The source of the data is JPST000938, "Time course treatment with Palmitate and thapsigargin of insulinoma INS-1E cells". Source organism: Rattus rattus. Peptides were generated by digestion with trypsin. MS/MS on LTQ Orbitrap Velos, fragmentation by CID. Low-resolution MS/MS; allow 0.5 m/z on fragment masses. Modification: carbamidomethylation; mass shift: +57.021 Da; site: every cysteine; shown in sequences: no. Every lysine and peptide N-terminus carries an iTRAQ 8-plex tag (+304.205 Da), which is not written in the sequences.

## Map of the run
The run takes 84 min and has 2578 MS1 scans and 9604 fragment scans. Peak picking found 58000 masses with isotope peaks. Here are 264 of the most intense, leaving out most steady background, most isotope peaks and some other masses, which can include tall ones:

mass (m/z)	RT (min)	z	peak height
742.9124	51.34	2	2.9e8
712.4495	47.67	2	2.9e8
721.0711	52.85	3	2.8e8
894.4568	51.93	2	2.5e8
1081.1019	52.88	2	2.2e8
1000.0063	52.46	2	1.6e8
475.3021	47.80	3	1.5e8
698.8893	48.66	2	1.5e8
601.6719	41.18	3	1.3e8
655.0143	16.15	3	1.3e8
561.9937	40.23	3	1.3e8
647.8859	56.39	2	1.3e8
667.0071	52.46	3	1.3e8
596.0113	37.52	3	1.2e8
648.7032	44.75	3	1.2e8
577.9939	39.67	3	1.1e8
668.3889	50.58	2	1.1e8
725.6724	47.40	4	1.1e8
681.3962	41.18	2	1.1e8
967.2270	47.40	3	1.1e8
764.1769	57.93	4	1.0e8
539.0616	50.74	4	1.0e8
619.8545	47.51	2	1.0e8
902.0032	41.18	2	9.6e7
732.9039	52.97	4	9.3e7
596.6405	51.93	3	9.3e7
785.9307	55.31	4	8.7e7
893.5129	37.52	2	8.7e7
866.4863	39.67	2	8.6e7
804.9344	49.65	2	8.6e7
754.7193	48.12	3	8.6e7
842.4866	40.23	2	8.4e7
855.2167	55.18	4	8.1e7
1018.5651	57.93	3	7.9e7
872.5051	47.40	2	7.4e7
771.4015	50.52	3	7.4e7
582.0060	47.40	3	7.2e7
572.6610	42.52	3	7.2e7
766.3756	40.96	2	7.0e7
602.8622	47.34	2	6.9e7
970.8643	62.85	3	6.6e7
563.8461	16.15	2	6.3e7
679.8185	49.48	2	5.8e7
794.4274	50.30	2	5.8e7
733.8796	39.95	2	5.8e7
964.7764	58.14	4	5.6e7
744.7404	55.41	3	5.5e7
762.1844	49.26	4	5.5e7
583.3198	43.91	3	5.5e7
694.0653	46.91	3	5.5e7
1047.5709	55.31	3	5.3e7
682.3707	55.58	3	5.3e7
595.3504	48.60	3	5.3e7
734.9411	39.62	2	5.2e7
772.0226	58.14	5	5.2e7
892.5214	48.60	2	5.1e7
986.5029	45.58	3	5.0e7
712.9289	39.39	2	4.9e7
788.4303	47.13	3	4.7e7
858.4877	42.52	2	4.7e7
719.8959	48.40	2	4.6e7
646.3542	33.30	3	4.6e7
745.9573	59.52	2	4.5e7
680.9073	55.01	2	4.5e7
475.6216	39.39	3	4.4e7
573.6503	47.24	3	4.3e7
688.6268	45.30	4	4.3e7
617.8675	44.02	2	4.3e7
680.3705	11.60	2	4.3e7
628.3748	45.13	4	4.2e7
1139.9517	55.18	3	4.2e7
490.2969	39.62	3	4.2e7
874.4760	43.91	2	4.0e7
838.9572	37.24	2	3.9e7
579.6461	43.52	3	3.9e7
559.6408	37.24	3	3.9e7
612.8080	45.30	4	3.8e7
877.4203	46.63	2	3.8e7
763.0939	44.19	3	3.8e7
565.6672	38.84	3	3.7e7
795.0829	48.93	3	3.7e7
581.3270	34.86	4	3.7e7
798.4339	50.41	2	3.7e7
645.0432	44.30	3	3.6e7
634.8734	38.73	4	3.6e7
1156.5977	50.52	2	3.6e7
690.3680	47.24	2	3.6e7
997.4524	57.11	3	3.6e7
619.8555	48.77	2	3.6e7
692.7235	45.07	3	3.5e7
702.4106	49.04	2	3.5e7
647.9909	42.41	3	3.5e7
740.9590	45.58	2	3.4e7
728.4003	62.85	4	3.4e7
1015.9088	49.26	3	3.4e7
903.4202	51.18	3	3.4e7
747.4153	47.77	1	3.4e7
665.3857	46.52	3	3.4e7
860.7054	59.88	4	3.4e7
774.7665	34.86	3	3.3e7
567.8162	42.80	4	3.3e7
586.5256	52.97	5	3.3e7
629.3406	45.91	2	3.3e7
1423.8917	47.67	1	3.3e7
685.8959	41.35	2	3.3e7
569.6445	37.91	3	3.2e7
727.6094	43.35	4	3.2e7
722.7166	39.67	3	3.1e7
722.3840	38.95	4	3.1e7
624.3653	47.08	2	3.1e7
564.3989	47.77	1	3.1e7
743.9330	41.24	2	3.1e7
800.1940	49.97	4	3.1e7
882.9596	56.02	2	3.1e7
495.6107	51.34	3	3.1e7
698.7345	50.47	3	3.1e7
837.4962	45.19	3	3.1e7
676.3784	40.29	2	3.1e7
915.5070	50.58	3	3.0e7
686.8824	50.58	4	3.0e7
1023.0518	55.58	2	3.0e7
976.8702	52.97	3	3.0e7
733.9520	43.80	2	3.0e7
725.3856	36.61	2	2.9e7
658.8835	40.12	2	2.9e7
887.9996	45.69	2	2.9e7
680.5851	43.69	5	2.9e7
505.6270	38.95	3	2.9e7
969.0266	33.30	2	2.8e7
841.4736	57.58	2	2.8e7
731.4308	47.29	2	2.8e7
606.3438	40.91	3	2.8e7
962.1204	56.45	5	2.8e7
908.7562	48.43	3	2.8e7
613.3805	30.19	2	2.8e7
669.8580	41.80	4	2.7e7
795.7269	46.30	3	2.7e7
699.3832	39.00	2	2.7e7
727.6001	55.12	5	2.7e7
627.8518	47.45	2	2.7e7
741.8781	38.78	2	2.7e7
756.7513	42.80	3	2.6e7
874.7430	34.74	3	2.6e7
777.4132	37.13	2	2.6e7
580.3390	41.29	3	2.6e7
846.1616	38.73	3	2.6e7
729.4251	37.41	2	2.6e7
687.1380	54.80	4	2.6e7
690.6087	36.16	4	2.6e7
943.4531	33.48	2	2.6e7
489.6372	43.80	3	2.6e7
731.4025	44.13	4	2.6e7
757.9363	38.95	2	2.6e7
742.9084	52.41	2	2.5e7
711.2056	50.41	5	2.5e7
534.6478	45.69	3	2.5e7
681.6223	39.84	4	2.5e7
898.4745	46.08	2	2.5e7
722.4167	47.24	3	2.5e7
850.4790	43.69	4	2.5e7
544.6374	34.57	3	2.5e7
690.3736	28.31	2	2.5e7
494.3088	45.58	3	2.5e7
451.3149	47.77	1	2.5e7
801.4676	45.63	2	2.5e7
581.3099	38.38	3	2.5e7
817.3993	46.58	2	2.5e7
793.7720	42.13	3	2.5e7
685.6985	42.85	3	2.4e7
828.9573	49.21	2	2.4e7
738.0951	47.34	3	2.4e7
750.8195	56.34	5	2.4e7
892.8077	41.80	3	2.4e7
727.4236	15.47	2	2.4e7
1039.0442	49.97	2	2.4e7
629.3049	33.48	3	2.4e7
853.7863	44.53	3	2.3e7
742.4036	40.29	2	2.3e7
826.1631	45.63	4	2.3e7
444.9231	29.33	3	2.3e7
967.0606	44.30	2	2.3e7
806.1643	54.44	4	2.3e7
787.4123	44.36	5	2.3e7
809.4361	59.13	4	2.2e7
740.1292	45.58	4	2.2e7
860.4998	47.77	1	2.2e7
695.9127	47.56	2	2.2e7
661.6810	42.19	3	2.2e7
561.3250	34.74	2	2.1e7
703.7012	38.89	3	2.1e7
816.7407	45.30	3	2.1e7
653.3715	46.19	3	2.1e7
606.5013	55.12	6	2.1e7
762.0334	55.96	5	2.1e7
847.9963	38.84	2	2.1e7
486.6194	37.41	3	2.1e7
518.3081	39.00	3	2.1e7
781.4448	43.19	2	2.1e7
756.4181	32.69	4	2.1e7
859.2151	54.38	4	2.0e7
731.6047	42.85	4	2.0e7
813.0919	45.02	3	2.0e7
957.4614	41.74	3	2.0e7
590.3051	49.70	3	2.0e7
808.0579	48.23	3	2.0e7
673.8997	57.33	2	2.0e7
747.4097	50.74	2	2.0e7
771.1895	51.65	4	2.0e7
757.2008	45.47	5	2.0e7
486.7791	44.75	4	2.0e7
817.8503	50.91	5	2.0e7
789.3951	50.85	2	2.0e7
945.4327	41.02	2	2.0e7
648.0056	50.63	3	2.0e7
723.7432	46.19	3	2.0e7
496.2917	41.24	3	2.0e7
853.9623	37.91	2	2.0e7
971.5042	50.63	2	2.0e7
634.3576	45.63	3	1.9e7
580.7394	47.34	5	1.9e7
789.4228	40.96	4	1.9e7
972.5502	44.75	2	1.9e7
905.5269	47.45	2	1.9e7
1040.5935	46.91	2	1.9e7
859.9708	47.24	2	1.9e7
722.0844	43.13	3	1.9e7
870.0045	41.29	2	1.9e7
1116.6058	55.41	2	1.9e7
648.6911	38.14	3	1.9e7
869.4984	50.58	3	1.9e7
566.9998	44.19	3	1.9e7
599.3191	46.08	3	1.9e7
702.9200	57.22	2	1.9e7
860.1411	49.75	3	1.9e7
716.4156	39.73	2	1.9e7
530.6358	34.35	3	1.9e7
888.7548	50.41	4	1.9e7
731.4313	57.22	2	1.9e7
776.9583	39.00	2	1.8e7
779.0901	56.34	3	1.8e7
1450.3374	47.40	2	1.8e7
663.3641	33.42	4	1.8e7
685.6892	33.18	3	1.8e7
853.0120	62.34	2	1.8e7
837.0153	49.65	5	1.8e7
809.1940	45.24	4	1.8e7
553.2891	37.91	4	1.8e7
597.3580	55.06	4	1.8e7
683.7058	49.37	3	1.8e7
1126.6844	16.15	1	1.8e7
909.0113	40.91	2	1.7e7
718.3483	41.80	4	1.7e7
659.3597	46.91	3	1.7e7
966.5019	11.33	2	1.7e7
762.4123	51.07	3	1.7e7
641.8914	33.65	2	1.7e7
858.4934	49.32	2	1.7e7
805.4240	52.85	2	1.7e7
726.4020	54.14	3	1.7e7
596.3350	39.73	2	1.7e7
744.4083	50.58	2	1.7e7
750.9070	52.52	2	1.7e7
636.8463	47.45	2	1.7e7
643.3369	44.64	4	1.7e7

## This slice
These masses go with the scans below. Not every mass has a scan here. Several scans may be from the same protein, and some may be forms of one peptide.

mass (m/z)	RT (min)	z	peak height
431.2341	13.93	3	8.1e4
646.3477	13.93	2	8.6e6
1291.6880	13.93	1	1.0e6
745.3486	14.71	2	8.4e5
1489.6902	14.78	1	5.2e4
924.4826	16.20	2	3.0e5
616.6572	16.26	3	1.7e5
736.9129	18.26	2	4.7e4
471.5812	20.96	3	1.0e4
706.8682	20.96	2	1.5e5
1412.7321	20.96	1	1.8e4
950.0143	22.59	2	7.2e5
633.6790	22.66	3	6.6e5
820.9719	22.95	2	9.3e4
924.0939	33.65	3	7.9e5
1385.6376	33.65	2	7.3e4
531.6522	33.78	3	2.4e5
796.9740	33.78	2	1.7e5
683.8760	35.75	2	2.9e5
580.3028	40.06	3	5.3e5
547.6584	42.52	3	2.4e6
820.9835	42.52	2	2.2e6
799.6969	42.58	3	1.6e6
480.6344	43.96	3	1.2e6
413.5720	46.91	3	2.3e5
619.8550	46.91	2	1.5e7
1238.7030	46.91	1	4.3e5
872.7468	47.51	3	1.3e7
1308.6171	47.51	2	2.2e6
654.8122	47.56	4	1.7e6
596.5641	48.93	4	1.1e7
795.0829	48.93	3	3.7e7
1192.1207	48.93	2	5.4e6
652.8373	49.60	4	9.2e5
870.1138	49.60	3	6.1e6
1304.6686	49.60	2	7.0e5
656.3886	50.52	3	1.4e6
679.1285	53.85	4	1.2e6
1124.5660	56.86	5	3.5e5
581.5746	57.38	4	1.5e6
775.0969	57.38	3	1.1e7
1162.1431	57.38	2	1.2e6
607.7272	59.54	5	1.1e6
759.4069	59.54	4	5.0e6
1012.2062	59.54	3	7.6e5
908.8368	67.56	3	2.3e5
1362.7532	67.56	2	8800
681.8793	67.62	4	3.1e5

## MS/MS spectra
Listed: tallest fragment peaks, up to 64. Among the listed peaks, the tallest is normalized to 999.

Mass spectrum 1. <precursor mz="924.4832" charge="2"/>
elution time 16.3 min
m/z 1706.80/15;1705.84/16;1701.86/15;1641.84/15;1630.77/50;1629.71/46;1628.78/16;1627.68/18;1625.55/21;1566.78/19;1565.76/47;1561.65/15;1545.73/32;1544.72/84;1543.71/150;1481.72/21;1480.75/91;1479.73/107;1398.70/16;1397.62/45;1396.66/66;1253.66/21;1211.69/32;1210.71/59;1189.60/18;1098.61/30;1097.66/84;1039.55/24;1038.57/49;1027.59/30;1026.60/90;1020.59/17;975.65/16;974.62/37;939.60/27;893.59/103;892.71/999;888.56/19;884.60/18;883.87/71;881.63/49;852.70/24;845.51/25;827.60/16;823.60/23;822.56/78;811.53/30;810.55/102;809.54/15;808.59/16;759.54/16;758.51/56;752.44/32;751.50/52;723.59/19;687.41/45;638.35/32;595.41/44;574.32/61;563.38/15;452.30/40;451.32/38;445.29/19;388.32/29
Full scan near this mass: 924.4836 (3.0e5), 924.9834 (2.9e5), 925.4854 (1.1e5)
Assigned peaks:
ion	m/z
y1	451.32
b1	452.30
y3	595.41
b3	638.35
b4	751.50
b4 M+1	752.44
y5	810.55
y5 M+1	811.53
b5	822.56
b5 M+1	823.60
y6	939.60
b7-18	1020.59
y7	1026.60
y7 M+1	1027.59
b7	1038.57
b7 M+1	1039.55
y8	1097.66
y8 M+1	1098.61
y9	1210.71
y9 M+1	1211.69
b9	1253.66
y11	1396.66
Putative peptide: M(+15.99)GELASESQGSK
Estimated probability: 99%
From: BAR/IMD domain-containing adapter protein 2 (Baiap2, Q6GMN2, Rattus norvegicus)

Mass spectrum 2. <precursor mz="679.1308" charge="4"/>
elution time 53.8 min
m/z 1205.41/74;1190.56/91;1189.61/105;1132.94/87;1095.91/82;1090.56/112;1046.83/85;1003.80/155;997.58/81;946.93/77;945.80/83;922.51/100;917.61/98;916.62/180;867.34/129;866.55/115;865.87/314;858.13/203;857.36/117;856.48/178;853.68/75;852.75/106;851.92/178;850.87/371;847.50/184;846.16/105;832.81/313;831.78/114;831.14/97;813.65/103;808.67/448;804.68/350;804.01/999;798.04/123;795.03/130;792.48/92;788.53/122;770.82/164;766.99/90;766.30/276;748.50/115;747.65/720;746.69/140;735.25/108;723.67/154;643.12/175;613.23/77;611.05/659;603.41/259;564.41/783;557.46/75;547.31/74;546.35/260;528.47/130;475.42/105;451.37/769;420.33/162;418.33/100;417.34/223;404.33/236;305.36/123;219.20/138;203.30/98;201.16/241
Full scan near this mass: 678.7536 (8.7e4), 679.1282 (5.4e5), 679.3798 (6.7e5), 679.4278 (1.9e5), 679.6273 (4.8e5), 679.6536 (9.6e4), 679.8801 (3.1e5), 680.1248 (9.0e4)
Assigned peaks:
ion	m/z
b1	404.33
y3	417.34
b2	475.42
y4	546.35
y4 M+1	547.31
b3	603.41
y7^2	611.05
b10^2	747.65
y6	788.53
b5-18 or b16^3	847.50
y11-18^2	866.55
Putative peptide: VAQYVVREEDKIEEIER
Estimated probability: 99%
From: Chromodomain helicase DNA-binding protein 3 short isoform (Q2KML1, Rattus norvegicus)

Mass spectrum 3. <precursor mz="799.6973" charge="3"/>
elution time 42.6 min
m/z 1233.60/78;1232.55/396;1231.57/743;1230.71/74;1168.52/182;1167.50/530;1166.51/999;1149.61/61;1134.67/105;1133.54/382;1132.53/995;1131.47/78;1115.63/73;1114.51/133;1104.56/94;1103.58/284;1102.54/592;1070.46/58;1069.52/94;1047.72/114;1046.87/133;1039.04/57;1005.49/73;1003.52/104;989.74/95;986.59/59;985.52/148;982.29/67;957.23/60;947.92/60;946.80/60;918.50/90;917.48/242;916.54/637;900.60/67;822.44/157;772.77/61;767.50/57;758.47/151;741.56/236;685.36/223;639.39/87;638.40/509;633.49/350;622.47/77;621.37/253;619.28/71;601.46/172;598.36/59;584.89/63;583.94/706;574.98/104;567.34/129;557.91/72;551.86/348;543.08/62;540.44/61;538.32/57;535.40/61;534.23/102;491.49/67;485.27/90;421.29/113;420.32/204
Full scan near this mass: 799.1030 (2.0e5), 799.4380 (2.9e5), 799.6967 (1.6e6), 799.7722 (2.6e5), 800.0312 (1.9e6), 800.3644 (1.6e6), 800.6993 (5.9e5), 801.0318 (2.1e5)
Assigned peaks:
ion	m/z
b1	420.32
y3	485.27
b2	567.34
y9-18^2	574.98
y9^2	583.94
y4	598.36
y10^2	633.49
b3	638.40
b3 M+1	639.39
y5	685.36
y12^2	741.56
y6	822.44
b13^2	900.60
b14-18^2	947.92
b6-18	985.52
b6-18 M+1	986.59
y16^2	989.74
b6	1003.52
y8	1069.52
y8 M+1	1070.46
b7-18	1114.51
b7-18 M+1	1115.63
b7	1132.53
b7 M+1	1133.54
y9	1166.51
y9 M+1	1167.50
b8	1231.57
b8 M+1	1232.55
Putative peptide: DFAYDSEVPSCHSIYM(+15.99)R
Estimated probability: 99%
From: ETS variant transcription factor 1 (Etv1, A0ABK0LEA3, Rattus norvegicus)

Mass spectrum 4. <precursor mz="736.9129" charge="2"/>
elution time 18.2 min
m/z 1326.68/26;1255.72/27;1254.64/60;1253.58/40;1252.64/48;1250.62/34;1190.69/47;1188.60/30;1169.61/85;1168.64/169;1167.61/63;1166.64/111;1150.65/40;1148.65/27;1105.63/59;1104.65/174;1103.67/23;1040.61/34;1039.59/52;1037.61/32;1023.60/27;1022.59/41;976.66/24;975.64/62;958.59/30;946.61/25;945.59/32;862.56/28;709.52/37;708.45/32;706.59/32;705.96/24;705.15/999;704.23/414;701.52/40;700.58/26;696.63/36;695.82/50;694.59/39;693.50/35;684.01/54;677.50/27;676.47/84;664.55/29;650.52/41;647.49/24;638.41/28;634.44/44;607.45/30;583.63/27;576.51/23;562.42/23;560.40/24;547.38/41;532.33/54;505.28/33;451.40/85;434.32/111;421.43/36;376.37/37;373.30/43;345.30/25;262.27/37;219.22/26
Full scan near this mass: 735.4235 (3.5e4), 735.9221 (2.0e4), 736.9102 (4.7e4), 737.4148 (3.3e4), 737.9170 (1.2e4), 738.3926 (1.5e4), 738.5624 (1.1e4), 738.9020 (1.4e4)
Assigned peaks:
ion	m/z
b1	434.32
y1	451.40
b2	547.38
y2-17	562.42
y3	650.52
b3	676.47
b3 M+1	677.50
y6	1039.59
y6 M+1	1040.61
Putative peptide: EIEM(+15.99)AQK
Estimated probability: 85%
Runners-up: other (prob. 15%)
From: Focal adhesion kinase 1 (Ptk2, O35346, Rattus norvegicus)

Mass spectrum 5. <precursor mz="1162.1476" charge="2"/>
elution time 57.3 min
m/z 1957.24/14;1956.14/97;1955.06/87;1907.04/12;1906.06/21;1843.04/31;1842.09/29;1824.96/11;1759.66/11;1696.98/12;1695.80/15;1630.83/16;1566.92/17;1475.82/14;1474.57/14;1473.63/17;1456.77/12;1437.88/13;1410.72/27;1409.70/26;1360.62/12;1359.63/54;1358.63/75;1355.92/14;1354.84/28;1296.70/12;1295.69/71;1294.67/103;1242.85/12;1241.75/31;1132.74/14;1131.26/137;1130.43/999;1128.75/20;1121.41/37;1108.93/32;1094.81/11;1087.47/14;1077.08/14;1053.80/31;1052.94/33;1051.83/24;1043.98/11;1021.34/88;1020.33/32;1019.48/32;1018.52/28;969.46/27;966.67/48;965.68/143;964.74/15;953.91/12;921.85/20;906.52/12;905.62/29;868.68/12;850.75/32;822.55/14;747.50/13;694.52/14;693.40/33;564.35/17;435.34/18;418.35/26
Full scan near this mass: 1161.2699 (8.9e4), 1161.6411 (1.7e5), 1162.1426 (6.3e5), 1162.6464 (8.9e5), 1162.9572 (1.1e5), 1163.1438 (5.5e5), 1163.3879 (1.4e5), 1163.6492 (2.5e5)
Assigned peaks:
ion	m/z
b1	418.35
y4	564.35
y5	693.40
y5 M+1	694.52
b2	850.75
b3	965.68
b3 M+1	966.67
y7	969.46
b11^2	1018.52
b4	1128.75
b5	1241.75
b5 M+1	1242.85
b6	1354.84
b6 M+1	1355.92
y10	1358.63
y10 M+1	1359.63
y12	1906.06
y12 M+1	1907.04
Putative peptide: IKDYLLM(+15.99)EEEFIR
Estimated probability: 90%
From: 26S proteasome regulatory subunit 4 (Psmc1, P62193, Rattus norvegicus)

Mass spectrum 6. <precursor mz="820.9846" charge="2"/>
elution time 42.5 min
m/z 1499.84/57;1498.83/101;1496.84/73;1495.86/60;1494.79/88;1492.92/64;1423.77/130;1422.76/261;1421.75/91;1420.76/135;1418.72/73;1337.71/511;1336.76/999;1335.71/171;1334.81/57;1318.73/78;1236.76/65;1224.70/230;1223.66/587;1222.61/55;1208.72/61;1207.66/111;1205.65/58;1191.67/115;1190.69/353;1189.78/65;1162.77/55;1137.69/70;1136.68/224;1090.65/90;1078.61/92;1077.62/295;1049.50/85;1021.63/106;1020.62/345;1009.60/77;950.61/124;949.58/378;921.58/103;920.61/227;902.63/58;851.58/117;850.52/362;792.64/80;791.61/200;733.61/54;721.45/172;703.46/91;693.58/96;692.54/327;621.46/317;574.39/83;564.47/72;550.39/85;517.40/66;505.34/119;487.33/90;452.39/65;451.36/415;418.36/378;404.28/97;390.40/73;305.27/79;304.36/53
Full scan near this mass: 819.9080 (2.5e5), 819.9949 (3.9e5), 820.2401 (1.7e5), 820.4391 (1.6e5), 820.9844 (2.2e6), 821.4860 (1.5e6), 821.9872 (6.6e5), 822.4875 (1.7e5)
Assigned peaks:
ion	m/z
a1	390.40
b1	418.36
y1	451.36
y1 M+1	452.39
b2-18	487.33
b2	505.34
b3-18	574.39
y3	621.46
y4	692.54
y4 M+1	693.58
b4-18	703.46
b4	721.45
y5	791.61
y5 M+1	792.64
b5	850.52
b5 M+1	851.58
y6-18	902.63
y6	920.61
y6 M+1	921.58
b6	949.58
b6 M+1	950.61
b7	1020.62
b7 M+1	1021.63
b8	1077.62
b8 M+1	1078.61
y8	1136.68
y8 M+1	1137.69
a9	1162.77
b9	1190.69
b9 M+1	1191.67
y9-18	1205.65
y9	1223.66
y9 M+1	1224.70
Putative peptide: LSSEEVAGLK
Estimated probability: 99%
From: tRNA (uracil-5-)-methyltransferase homolog A (Trmt2a, A6JSH8, Rattus norvegicus)

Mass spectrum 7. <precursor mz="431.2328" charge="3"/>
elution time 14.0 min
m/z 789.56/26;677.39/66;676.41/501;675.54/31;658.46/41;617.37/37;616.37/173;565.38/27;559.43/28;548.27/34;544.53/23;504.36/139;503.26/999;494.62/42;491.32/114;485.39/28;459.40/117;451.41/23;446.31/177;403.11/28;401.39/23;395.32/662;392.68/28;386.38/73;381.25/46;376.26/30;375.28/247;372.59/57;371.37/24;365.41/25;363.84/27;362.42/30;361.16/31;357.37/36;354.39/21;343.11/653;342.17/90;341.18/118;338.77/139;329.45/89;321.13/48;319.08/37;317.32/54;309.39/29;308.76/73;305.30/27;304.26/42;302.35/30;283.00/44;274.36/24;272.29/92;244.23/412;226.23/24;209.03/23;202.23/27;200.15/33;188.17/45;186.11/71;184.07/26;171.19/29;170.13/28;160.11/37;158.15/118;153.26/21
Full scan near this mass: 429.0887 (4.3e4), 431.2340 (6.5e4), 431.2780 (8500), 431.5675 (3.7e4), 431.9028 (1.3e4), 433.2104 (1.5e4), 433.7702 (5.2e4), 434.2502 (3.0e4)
Assigned peaks:
ion	m/z
y1-17	158.15
y2	304.26
y6^2	308.76
b4^2	338.77
y3	375.28
y3 M+1	376.26
b5^2	395.32
y8^2	401.39
y4	446.31
b7^2	459.40
b2	491.32
y5	503.26
y5 M+1	504.36
b3	548.27
y6	616.37
y6 M+1	617.37
b4	676.41
b4 M+1	677.39
b5	789.56
Putative peptide: GEGQLGAAER
Estimated probability: 99%
From: Elongation factor 2 (Eef2, P05197, Rattus norvegicus)

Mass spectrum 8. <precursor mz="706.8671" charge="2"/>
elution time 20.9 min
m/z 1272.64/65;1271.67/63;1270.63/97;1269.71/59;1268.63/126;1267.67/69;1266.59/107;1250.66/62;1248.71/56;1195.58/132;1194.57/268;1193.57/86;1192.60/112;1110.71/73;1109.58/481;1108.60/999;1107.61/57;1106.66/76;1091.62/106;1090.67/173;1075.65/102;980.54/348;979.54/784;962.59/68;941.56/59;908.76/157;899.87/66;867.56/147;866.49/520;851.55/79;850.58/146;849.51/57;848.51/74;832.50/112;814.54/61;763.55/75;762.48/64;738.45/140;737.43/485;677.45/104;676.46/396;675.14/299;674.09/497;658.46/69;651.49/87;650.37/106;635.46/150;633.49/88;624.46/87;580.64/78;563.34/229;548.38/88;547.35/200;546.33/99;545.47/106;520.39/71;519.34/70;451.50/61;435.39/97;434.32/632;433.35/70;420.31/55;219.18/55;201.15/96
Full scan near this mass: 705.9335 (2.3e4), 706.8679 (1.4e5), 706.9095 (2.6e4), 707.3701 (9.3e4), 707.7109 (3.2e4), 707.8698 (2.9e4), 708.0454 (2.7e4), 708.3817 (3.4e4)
Assigned peaks:
ion	m/z
b1	434.32
b1 M+1	435.39
a2	519.34
b2	547.35
b2 M+1	548.38
y4	563.34
y5	650.37
b3-18	658.46
b3	676.46
b3 M+1	677.45
y6	737.43
y6 M+1	738.45
b4	763.55
b5-18	832.50
y7-18	848.51
b5	850.58
b5 M+1	851.55
y7	866.49
y7 M+1	867.56
y8-17	962.59
y8	979.54
y8 M+1	980.54
b7	1075.65
Putative peptide: EIESSPQYR
Estimated probability: 99%
From: Ataxin 2-like (Atxn2l, A0A0G2JYE0, Rattus norvegicus)

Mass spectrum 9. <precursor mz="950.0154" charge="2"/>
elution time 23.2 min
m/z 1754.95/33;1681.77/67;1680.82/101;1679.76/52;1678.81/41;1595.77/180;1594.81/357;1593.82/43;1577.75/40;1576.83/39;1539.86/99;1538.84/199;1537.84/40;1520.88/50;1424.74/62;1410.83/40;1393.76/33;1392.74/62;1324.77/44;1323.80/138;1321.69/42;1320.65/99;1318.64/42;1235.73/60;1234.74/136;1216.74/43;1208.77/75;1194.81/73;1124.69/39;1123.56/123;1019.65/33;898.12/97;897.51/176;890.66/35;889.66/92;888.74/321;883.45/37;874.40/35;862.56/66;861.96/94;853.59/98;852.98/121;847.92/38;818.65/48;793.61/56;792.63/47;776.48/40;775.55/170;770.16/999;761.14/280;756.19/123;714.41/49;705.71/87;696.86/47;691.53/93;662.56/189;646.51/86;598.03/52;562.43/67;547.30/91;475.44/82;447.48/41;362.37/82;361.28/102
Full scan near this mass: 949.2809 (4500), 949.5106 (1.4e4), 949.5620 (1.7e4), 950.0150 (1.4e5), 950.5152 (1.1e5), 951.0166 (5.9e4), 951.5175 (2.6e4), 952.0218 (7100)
Assigned peaks:
ion	m/z
y4	361.28
a2	447.48
b2	475.44
b3	562.43
b7^2	662.56
b4	691.53
b11^2	861.96
b12-18^2	888.74
b12^2	897.51
b5	1123.56
b5 M+1	1124.69
b6	1194.81
y9	1208.77
y10-17	1320.65
y10-17 M+1	1321.69
b7	1323.80
b7 M+1	1324.77
b8-18	1392.74
b8	1410.83
y11	1424.74
y12	1537.84
b9	1538.84
b9 M+1	1539.86
Putative peptide: GLSEKAESQPSAS
Estimated probability: 99%
From: OCIA domain-containing protein 1 (Ociad2, A0ABK0L9E1, Rattus norvegicus)

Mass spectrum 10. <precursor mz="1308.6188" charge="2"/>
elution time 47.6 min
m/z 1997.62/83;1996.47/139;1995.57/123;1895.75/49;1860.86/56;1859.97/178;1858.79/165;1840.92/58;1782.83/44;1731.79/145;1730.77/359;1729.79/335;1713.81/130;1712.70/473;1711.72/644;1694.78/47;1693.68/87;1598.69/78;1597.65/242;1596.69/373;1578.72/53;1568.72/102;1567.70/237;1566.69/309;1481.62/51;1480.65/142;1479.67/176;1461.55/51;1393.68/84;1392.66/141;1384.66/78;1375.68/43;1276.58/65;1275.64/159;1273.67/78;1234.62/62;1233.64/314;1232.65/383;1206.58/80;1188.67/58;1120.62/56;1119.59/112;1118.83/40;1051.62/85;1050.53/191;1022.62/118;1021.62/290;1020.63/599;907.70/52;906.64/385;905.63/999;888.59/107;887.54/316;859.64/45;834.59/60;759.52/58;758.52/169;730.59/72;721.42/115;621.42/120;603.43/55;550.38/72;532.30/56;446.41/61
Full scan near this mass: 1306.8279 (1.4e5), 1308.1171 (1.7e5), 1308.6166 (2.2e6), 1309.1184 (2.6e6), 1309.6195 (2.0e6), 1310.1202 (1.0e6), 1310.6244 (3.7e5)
Assigned peaks:
ion	m/z
y4	446.41
b3-18	532.30
b3	550.38
b4-18	603.43
b4	621.42
y6	721.42
b5	758.52
b5 M+1	759.52
y7	834.59
b6	887.54
b6 M+1	888.59
y8	905.63
y8 M+1	906.64
y9	1020.63
y9 M+1	1021.62
b7	1050.53
b7 M+1	1051.62
b8-18	1119.59
b8-18 M+1	1120.62
b9-18	1206.58
y11	1232.65
y11 M+1	1233.64
y12-17	1375.68
b10	1384.66
y12	1392.66
y12 M+1	1393.68
y13-18	1461.55
y13	1479.67
y13 M+1	1480.65
b11	1481.62
y14	1566.69
y14 M+1	1567.70
b12-18	1578.72
b12	1596.69
b12 M+1	1597.65
b13-18	1693.68
b13-18 M+1	1694.78
b13	1711.72
b13 M+1	1712.70
y15	1729.79
y15 M+1	1730.77
b14	1782.83
y16-18	1840.92
y16	1858.79
y16 M+1	1859.97
b15	1895.75
Putative peptide: SGTAHEYSSCPDDAIFQSLAR
Estimated probability: 99%
From: Carboxypeptidase E (Cpe, P15087, Rattus norvegicus)

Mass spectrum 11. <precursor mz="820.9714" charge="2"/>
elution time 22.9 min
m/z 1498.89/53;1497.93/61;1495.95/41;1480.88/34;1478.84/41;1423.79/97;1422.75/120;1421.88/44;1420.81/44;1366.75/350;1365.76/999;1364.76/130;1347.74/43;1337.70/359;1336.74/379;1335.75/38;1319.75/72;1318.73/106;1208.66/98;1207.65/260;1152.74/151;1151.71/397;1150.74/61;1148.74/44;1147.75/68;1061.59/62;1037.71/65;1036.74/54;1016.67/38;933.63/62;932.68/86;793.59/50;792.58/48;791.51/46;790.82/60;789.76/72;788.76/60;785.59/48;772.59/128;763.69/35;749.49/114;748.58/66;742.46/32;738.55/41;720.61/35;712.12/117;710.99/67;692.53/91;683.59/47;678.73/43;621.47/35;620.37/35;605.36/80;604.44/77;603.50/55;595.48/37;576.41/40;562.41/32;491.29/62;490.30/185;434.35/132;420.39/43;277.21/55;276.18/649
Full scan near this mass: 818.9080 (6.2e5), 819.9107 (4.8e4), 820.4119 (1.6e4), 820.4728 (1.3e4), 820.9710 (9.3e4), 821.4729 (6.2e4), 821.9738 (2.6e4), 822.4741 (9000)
Assigned peaks:
ion	m/z
y2	276.18
b1	434.35
y4	490.30
b2	491.29
y5	605.36
b4	1036.74
y6	1037.71
y7	1150.74
b5	1151.71
b5 M+1	1152.74
y8	1207.65
y8 M+1	1208.66
b7-18	1347.74
b7	1365.76
b7 M+1	1366.75
Putative peptide: EGLKDVDTR
Estimated probability: 99%
From: Iron-sulfur clusters transporter ABCB7, mitochondrial (Abcb7, Q704E8, Rattus norvegicus)

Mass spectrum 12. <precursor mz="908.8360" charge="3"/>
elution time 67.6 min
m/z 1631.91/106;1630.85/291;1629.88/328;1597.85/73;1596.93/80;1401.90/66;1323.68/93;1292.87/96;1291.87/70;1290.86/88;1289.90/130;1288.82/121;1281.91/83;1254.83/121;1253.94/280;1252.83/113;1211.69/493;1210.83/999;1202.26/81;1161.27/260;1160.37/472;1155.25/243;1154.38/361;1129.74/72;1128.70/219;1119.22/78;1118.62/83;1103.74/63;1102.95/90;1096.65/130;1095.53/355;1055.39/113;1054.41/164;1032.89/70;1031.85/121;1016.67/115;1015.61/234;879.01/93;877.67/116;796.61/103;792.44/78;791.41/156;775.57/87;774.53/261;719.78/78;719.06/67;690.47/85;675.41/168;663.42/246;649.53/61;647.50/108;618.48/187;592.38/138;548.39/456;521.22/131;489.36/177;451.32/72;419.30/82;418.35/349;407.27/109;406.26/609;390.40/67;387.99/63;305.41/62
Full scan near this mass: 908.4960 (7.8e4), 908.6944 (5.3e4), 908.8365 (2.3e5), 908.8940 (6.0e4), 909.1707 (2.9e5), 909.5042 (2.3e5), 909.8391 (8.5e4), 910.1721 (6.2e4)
Assigned peaks:
ion	m/z
b5^2	387.99
a1	390.40
y3	406.26
y3 M+1	407.27
b1	418.35
b1 M+1	419.30
b2	489.36
y4	521.22
y7^2	548.39
y5	592.38
b3	618.48
y6	663.42
b4	675.41
y10^2	719.06
b5	774.53
b5 M+1	775.57
b7	1015.61
b7 M+1	1016.67
b13^2	1031.85
y16^2	1054.41
y7	1095.53
y7 M+1	1096.65
b15^2	1102.95
y17^2	1118.62
b8	1128.70
b8 M+1	1129.74
y18^2	1154.38
b16^2	1160.37
y8	1210.83
y8 M+1	1211.69
b9	1288.82
y9	1323.68
b10	1401.90
y11	1596.93
y11 M+1	1597.85
b12	1629.88
b12 M+1	1630.85
Putative peptide: LAEGVQLLCLIDKAADACR
Estimated probability: 99%
From: WD repeat domain 11 (Wdr11, A0A8I6ACB1, Rattus norvegicus)

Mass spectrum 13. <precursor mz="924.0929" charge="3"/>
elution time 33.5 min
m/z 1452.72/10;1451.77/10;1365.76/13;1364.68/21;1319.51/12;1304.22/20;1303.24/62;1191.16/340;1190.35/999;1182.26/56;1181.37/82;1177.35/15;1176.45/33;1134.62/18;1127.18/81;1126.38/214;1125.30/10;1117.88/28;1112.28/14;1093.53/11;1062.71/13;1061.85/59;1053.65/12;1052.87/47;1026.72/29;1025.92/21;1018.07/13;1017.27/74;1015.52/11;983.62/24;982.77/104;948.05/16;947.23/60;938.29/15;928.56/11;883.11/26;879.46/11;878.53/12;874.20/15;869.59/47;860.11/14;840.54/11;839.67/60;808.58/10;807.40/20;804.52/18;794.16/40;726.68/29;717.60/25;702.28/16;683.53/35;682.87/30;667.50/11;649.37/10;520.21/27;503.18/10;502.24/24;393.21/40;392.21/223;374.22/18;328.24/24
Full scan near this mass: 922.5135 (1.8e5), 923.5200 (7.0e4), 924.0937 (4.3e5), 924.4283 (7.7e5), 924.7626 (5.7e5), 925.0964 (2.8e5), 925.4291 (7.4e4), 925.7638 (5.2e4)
Assigned peaks:
ion	m/z
y3	392.21
y3 M+1	393.21
b8^2	682.87
b9^2	726.68
b11^2	839.67
b12^2	883.11
b13^2	947.23
b14^2	982.77
b15^2	1025.92
b16^2	1061.85
b17^2 or y19^2	1126.38
b18-18^2	1181.37
b18^2	1190.35
b20^2	1303.24
b8	1364.68
b8 M+1	1365.76
Putative peptide: TNFHQRFESPESQASAEQPEM(+15.99)
Estimated probability: 99%
From: Vacuolar protein sorting-associated protein 26A (Vps26a, Q6AY86, Rattus norvegicus)

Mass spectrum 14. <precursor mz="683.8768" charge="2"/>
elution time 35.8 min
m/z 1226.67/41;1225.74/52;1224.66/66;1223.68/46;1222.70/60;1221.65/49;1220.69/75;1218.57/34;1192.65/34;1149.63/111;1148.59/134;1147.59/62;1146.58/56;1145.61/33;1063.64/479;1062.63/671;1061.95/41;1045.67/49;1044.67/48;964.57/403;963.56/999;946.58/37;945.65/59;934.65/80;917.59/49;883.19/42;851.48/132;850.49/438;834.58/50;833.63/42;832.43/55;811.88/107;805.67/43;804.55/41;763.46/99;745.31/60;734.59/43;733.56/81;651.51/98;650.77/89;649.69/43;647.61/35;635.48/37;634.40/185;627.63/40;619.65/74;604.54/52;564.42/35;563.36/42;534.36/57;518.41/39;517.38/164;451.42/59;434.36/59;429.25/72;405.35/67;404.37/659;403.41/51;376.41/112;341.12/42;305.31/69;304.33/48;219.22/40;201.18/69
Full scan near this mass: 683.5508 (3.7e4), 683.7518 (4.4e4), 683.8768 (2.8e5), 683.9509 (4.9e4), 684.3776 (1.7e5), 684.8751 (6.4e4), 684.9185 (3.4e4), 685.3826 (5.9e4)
Assigned peaks:
ion	m/z
a1	376.41
b1 or y4	404.37
b2	517.38
b2 M+1	518.41
b3	604.54
y6	634.40
y6 M+1	635.48
b4	733.56
b4 M+1	734.59
y7	763.46
y8-18	832.43
b5	834.58
y8	850.49
y8 M+1	851.48
y9	963.56
y9 M+1	964.57
b9	1192.65
Putative peptide: VLSETESAAR
Estimated probability: 99%
From: RLF zinc finger (Rlf, D3ZJX1, Rattus norvegicus)

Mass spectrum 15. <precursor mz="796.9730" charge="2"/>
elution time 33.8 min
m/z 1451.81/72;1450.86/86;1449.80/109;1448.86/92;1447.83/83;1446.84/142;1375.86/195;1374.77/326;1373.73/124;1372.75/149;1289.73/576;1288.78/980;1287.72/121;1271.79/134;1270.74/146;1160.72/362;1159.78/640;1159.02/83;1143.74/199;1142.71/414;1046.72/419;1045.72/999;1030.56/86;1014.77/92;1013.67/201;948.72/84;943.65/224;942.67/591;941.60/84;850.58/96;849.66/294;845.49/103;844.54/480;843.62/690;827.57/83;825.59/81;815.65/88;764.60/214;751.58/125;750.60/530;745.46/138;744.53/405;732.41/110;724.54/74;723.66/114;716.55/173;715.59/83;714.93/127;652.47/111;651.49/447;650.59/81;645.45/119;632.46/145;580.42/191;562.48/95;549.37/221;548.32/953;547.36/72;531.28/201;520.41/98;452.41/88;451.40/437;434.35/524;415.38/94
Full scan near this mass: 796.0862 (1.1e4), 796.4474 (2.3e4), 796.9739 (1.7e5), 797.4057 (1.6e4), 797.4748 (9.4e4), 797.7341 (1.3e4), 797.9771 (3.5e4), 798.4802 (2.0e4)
Assigned peaks:
ion	m/z
b1	434.35
y1	451.40
y1 M+1	452.41
a2	520.41
b2-17	531.28
b2	548.32
b2 M+1	549.37
y2-18	562.48
y2	580.42
b3	645.45
y3	651.49
y3 M+1	652.47
a4	716.55
b4	744.53
b4 M+1	745.46
y4	750.60
y4 M+1	751.58
b5-18	825.59
b5	843.62
b5 M+1	844.54
y5	849.66
y5 M+1	850.58
b6	942.67
b6 M+1	943.65
y6	948.72
b7	1013.67
b7 M+1	1014.77
y7	1045.72
y7 M+1	1046.72
b8	1142.71
b8 M+1	1143.74
y8	1159.78
y8 M+1	1160.72
Putative peptide: ENPVVVAEK
Estimated probability: 99%
From: AN1-type zinc finger protein 5 (Zfand5, B5DF11, Rattus norvegicus)

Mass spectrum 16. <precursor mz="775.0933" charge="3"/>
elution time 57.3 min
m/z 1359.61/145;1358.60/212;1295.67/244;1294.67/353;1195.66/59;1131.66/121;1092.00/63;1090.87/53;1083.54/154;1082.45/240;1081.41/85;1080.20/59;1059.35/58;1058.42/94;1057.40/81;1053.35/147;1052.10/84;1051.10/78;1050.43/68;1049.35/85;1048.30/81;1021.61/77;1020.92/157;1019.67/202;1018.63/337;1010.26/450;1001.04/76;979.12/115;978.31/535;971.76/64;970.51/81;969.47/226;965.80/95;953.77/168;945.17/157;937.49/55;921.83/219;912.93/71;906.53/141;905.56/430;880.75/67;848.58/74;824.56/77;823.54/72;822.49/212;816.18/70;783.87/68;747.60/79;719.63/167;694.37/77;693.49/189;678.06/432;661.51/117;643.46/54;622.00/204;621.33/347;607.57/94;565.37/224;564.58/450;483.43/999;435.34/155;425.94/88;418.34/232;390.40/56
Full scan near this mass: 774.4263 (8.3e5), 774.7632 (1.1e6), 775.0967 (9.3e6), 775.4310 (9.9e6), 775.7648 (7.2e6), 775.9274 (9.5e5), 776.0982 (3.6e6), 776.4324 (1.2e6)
The same neutral mass as scan 5, at another charge and at about the same time. Shared peaks include that scan's b1, b3, b11^2, y4, y5, y7 and y10.
Assigned peaks:
ion	m/z
a1	390.40
b1	418.34
b2^2	425.94
y3	435.34
b3^2	483.43
y4	564.58
b5^2	621.33
b6^2	678.06
y5	693.49
y5 M+1	694.37
b8^2	816.18
y6	822.49
y6 M+1	823.54
b9^2	880.75
y12^2	953.77
b3	965.80
y7	969.47
y7 M+1	970.51
b11^2	1018.63
y8	1082.45
y8 M+1	1083.54
y9	1195.66
y10	1358.60
y10 M+1	1359.61
Putative peptide: IKDYLLM(+15.99)EEEFIR
Estimated probability: 99%
From: 26S proteasome regulatory subunit 4 (Psmc1, P62193, Rattus norvegicus)

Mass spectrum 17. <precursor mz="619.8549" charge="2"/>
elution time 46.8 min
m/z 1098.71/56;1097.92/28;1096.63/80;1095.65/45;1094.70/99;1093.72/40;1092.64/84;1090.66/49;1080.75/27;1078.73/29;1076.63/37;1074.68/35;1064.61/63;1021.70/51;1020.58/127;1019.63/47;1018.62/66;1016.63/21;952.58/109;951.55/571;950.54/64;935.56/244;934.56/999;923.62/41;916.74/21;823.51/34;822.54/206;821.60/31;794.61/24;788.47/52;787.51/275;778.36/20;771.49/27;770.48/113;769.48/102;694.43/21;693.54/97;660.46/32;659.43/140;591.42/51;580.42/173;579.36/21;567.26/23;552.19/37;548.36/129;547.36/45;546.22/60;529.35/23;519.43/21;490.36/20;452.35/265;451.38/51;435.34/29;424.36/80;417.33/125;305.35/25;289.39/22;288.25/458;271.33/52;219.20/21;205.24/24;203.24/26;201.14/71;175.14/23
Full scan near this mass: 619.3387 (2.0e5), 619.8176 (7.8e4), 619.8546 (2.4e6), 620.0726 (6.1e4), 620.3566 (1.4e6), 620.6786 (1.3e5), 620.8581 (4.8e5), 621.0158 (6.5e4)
Assigned peaks:
ion	m/z
y1	175.14
y2-17	271.33
y2	288.25
y3	417.33
a1	424.36
b1	452.35
y4-17	529.35
b2	580.42
y5	659.43
y5 M+1	660.46
b3	693.54
b3 M+1	694.43
y6-18	769.48
y6-17	770.48
y6-17 M+1	771.49
y6	787.51
y6 M+1	788.47
b4	822.54
b4 M+1	823.51
a5	923.62
b5-17	934.56
b5-17 M+1	935.56
b5	951.55
b5 M+1	952.58
b6	1064.61
Putative peptide: FQLEELR
Estimated probability: 90%
From: Ataxin 2-like (Atxn2l, A0A0G2JYE0, Rattus norvegicus)

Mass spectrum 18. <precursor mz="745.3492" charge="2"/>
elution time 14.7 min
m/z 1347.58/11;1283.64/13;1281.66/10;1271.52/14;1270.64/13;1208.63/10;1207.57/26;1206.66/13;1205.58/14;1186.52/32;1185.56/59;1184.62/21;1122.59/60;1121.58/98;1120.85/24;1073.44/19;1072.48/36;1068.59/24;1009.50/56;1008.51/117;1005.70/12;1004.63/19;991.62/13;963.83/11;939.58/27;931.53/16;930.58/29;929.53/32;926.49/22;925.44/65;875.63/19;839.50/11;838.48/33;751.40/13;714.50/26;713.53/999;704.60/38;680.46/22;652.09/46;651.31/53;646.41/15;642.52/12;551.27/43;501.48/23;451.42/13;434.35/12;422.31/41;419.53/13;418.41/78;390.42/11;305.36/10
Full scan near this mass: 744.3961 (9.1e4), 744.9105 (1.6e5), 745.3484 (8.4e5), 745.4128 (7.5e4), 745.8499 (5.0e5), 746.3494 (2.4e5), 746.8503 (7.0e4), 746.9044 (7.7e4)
Assigned peaks:
ion	m/z
b1	418.41
b1 M+1	419.53
y3	422.31
y4	551.27
y5	680.46
y7	838.48
y7 M+1	839.50
y8	925.44
y8 M+1	926.49
b6	939.58
b7	1068.59
y9	1072.48
y9 M+1	1073.44
Putative peptide: LM(+15.99)SSAEESCR
Estimated probability: 90%
From: Integrator complex subunit 1 (Ints1, F1M8D7, Rattus norvegicus)

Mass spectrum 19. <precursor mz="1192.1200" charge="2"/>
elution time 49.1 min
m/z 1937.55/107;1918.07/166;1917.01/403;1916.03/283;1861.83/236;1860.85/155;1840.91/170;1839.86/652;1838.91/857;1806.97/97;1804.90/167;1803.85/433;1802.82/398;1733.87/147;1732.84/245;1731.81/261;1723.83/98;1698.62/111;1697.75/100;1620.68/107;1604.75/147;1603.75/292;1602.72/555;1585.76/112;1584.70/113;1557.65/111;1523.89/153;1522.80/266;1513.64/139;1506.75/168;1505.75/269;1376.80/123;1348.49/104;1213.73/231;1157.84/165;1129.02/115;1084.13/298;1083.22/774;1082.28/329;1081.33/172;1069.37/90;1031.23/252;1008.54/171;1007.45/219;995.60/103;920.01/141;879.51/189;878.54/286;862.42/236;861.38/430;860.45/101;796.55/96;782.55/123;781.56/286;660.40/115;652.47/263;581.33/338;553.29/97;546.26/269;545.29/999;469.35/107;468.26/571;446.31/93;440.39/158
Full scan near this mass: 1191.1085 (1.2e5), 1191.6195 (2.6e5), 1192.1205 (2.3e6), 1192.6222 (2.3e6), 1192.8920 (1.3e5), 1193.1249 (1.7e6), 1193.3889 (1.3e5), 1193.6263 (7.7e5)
Assigned peaks:
ion	m/z
a1	440.39
y4	446.31
b1	468.26
b1 M+1	469.35
y5	545.29
y5 M+1	546.26
a2	553.29
b2	581.33
b3	652.47
y6	660.40
b4	781.56
b4 M+1	782.55
y7-18	860.45
y7-17	861.38
y7-17 M+1	862.42
y7	878.54
y7 M+1	879.51
b9^2	920.01
y8	1007.45
y8 M+1	1008.54
b5	1213.73
b6	1376.80
b7	1505.75
b7 M+1	1506.75
y10-18	1584.70
y10-18 M+1	1585.76
y10	1602.72
y10 M+1	1603.75
b8	1723.83
y11	1731.81
y11 M+1	1732.84
y12	1802.82
y12 M+1	1803.85
b9	1838.91
b9 M+1	1839.86
y13	1916.03
y13 M+1	1917.01
Putative peptide: YLAEKYEW(+31.99)DVAEAR
Estimated probability: 90%
From: Elongation factor 2 (Eef2, P05197, Rattus norvegicus)

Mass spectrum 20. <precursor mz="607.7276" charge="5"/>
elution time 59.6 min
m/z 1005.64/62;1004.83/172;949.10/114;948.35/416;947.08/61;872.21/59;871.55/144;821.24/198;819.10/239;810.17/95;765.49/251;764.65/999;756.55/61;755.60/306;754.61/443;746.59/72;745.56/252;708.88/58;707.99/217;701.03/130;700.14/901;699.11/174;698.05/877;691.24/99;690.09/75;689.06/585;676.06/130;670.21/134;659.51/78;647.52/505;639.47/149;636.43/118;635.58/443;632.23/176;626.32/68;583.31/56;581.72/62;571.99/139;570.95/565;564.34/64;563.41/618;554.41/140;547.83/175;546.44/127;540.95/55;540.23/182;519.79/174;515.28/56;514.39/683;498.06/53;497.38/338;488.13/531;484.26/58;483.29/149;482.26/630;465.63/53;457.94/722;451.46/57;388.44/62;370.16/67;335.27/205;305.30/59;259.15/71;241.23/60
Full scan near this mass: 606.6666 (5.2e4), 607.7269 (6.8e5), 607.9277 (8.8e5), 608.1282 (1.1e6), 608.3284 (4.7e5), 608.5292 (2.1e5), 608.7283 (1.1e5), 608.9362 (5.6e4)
Assigned peaks:
ion	m/z
y2	335.27
y4^2	457.94
y3	482.26
y3 M+1	483.29
y5^2	514.39
b6^2	519.79
y10^3	547.83
b7^2	563.41
y6^2	570.95
y7^2	635.58
b9^2	647.52
b10-18^2	689.06
b3	691.24
b10^2	698.05
y8^2	700.14
b11-18^2	745.56
b11^2	754.61
y9^2	764.65
b12-18^2	810.17
b12^2	819.10
y10^2	821.24
y11^2	871.55
b14^2	948.35
b15^2	1004.83
Putative peptide: DRDVTFSPATIEEELIKFCR
Estimated probability: 99%
From: Mesencephalic astrocyte-derived neurotrophic factor (Manf, P0C5H9, Rattus norvegicus)

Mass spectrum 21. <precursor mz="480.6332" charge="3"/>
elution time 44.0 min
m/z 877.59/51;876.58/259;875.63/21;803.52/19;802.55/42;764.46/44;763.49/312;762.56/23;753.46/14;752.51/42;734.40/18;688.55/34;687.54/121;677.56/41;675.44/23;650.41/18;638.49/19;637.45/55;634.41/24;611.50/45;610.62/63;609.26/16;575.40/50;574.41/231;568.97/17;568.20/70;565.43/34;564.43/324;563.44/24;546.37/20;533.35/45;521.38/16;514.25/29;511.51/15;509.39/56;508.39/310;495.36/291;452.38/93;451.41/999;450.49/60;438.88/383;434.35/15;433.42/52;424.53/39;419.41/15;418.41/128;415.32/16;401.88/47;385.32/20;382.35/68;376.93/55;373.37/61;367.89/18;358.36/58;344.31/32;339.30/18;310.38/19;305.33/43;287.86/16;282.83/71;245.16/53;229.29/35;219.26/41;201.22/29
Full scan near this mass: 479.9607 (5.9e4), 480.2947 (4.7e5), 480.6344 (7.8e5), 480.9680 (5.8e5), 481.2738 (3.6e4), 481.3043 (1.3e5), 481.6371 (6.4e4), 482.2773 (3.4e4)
Assigned peaks:
ion	m/z
y4^2	382.35
y5^2 or b5^2	438.88
y1	451.41
y1 M+1	452.38
b6^2	495.36
y2 or b2	564.43
b3	677.56
y4	763.49
y4 M+1	764.46
b5 or y5	876.58
Putative peptide: QMLQALK
Estimated probability: 50%
Runners-up: EVTELIK (prob. 20%); other (prob. 30%)
Another sequence also explains some of the peaks.
From: Fibronectin type III and SPRY domain-containing protein 1 (Fsd1, A0A9K3Y875, Rattus norvegicus), if the peptide is right

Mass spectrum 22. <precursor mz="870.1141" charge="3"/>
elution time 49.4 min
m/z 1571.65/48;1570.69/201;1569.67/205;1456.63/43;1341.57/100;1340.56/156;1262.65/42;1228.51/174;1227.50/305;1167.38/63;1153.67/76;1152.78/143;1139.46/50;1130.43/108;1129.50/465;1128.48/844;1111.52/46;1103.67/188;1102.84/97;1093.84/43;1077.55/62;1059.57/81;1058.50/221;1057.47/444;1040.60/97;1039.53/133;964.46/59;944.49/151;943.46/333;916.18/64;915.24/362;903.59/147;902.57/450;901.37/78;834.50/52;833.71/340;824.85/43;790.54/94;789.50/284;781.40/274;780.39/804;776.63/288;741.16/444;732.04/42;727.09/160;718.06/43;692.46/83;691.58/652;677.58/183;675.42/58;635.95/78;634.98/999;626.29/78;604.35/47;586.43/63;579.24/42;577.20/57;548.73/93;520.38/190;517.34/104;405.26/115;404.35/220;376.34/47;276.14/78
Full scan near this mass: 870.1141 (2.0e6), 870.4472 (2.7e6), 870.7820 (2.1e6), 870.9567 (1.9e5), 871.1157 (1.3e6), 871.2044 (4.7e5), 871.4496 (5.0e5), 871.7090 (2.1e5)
Assigned peaks:
ion	m/z
y2	276.14
a1	376.34
b1	404.35
y3	405.26
b2	517.34
b7^2 or y4	520.38
b8^2	548.73
b3-18	586.43
b3	604.35
b10^2	634.98
b4	675.42
b11^2	691.58
b12-18^2	732.04
b12^2	741.16
b13^2	776.63
y6	780.39
y6 M+1	781.40
b5	789.50
b5 M+1	790.54
b14^2	833.71
y16-18^2	901.37
b6	902.57
b6 M+1	903.59
b15^2	915.24
y7	943.46
y7 M+1	944.49
b7 or y8-18	1039.53
y8	1057.47
y8 M+1	1058.50
b18^2 or y20^2	1102.84
y9-17	1111.52
y9	1128.48
y9 M+1	1129.50
b19^2	1167.38
y10	1227.50
y10 M+1	1228.51
y11	1340.56
y11 M+1	1341.57
y14	1569.67
y14 M+1	1570.69
Putative peptide: VLSANLHGGDLVANYPYDETR
Estimated probability: 99%
From: Carboxypeptidase E (Cpe, P15087, Rattus norvegicus)

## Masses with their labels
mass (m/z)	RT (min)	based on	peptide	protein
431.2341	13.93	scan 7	GEGQLGAAER	Eef2
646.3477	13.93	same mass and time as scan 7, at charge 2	GEGQLGAAER	Eef2
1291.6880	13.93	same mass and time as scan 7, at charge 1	GEGQLGAAER	Eef2
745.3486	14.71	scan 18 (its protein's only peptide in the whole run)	LM(+15.99)SSAEESCR	Ints1 (rests on one peptide)
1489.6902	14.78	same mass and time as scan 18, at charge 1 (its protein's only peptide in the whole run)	LM(+15.99)SSAEESCR	Ints1 (rests on one peptide)
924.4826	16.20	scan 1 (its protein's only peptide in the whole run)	M(+15.99)GELASESQGSK	Baiap2 (rests on one peptide)
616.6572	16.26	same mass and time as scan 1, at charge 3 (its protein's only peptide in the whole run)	M(+15.99)GELASESQGSK	Baiap2 (rests on one peptide)
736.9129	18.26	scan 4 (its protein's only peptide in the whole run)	EIEM(+15.99)AQK	Ptk2 (rests on one peptide)
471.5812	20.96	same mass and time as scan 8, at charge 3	EIESSPQYR	Atxn2l
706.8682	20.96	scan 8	EIESSPQYR	Atxn2l
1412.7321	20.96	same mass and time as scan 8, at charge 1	EIESSPQYR	Atxn2l
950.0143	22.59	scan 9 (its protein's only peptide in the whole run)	GLSEKAESQPSAS	Ociad2 (rests on one peptide)
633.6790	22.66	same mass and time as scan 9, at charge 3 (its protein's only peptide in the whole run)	GLSEKAESQPSAS	Ociad2 (rests on one peptide)
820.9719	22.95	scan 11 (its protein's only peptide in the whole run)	EGLKDVDTR	Abcb7 (rests on one peptide)
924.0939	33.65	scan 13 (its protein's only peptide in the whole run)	TNFHQRFESPESQASAEQPEM(+15.99)	Vps26a (rests on one peptide)
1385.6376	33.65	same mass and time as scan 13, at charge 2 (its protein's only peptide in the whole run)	TNFHQRFESPESQASAEQPEM(+15.99)	Vps26a (rests on one peptide)
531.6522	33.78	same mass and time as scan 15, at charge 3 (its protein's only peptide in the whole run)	ENPVVVAEK	Zfand5 (rests on one peptide)
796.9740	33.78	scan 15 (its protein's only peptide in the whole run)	ENPVVVAEK	Zfand5 (rests on one peptide)
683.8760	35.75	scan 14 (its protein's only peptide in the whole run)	VLSETESAAR	Rlf (rests on one peptide)
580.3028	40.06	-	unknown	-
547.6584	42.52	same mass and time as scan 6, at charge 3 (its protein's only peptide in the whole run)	LSSEEVAGLK	Trmt2a (rests on one peptide)
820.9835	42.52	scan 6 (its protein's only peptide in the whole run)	LSSEEVAGLK	Trmt2a (rests on one peptide)
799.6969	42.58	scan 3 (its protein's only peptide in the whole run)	DFAYDSEVPSCHSIYM(+15.99)R	Etv1 (rests on one peptide)
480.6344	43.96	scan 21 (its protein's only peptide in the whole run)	QMLQALK (uncertain)	Fsd1, if the peptide is right (rests on one peptide)
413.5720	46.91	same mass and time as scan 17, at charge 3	FQLEELR	Atxn2l
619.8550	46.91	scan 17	FQLEELR	Atxn2l
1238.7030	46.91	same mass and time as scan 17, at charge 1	FQLEELR	Atxn2l
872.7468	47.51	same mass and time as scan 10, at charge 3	SGTAHEYSSCPDDAIFQSLAR	Cpe
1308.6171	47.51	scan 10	SGTAHEYSSCPDDAIFQSLAR	Cpe
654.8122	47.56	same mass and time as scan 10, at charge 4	SGTAHEYSSCPDDAIFQSLAR	Cpe
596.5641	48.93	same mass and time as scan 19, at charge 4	YLAEKYEW(+31.99)DVAEAR	Eef2
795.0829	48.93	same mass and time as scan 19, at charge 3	YLAEKYEW(+31.99)DVAEAR	Eef2
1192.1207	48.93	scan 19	YLAEKYEW(+31.99)DVAEAR	Eef2
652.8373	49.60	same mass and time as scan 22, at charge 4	VLSANLHGGDLVANYPYDETR	Cpe
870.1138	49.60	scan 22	VLSANLHGGDLVANYPYDETR	Cpe
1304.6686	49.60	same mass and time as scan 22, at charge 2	VLSANLHGGDLVANYPYDETR	Cpe
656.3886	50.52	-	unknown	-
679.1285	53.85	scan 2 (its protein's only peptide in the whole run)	VAQYVVREEDKIEEIER	Chromodomain helicase DNA-binding protein 3 short isoform (Q2KML1) (rests on one peptide)
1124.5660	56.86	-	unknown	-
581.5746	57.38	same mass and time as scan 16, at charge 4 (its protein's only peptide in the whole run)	IKDYLLM(+15.99)EEEFIR	Psmc1 (rests on one peptide)
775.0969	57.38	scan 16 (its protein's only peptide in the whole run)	IKDYLLM(+15.99)EEEFIR	Psmc1 (rests on one peptide)
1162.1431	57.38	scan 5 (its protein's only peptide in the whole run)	IKDYLLM(+15.99)EEEFIR	Psmc1 (rests on one peptide)
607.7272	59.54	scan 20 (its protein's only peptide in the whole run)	DRDVTFSPATIEEELIKFCR	Manf (rests on one peptide)
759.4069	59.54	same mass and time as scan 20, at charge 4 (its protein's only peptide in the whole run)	DRDVTFSPATIEEELIKFCR	Manf (rests on one peptide)
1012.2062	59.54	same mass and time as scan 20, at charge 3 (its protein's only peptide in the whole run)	DRDVTFSPATIEEELIKFCR	Manf (rests on one peptide)
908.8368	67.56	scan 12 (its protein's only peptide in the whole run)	LAEGVQLLCLIDKAADACR	Wdr11 (rests on one peptide)
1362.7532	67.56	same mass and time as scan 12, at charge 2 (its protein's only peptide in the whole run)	LAEGVQLLCLIDKAADACR	Wdr11 (rests on one peptide)
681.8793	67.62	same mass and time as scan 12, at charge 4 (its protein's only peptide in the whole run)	LAEGVQLLCLIDKAADACR	Wdr11 (rests on one peptide)

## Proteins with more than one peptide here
- Scans 7 and 19: 2 peptides of Elongation factor 2 (Eef2, P05197, Rattus norvegicus). These scans cover residues 240-249 and 634-647 of its 858 residues.
- Scans 8 and 17: 2 peptides of Ataxin 2-like (Atxn2l, A0A0G2JYE0, Rattus norvegicus). These scans cover residues 300-308 and 537-543 of its 1096 residues.
- Scans 10 and 22: 2 peptides of Carboxypeptidase E (Cpe, P15087, Rattus norvegicus). These scans cover residues 242-283 of its 476 residues.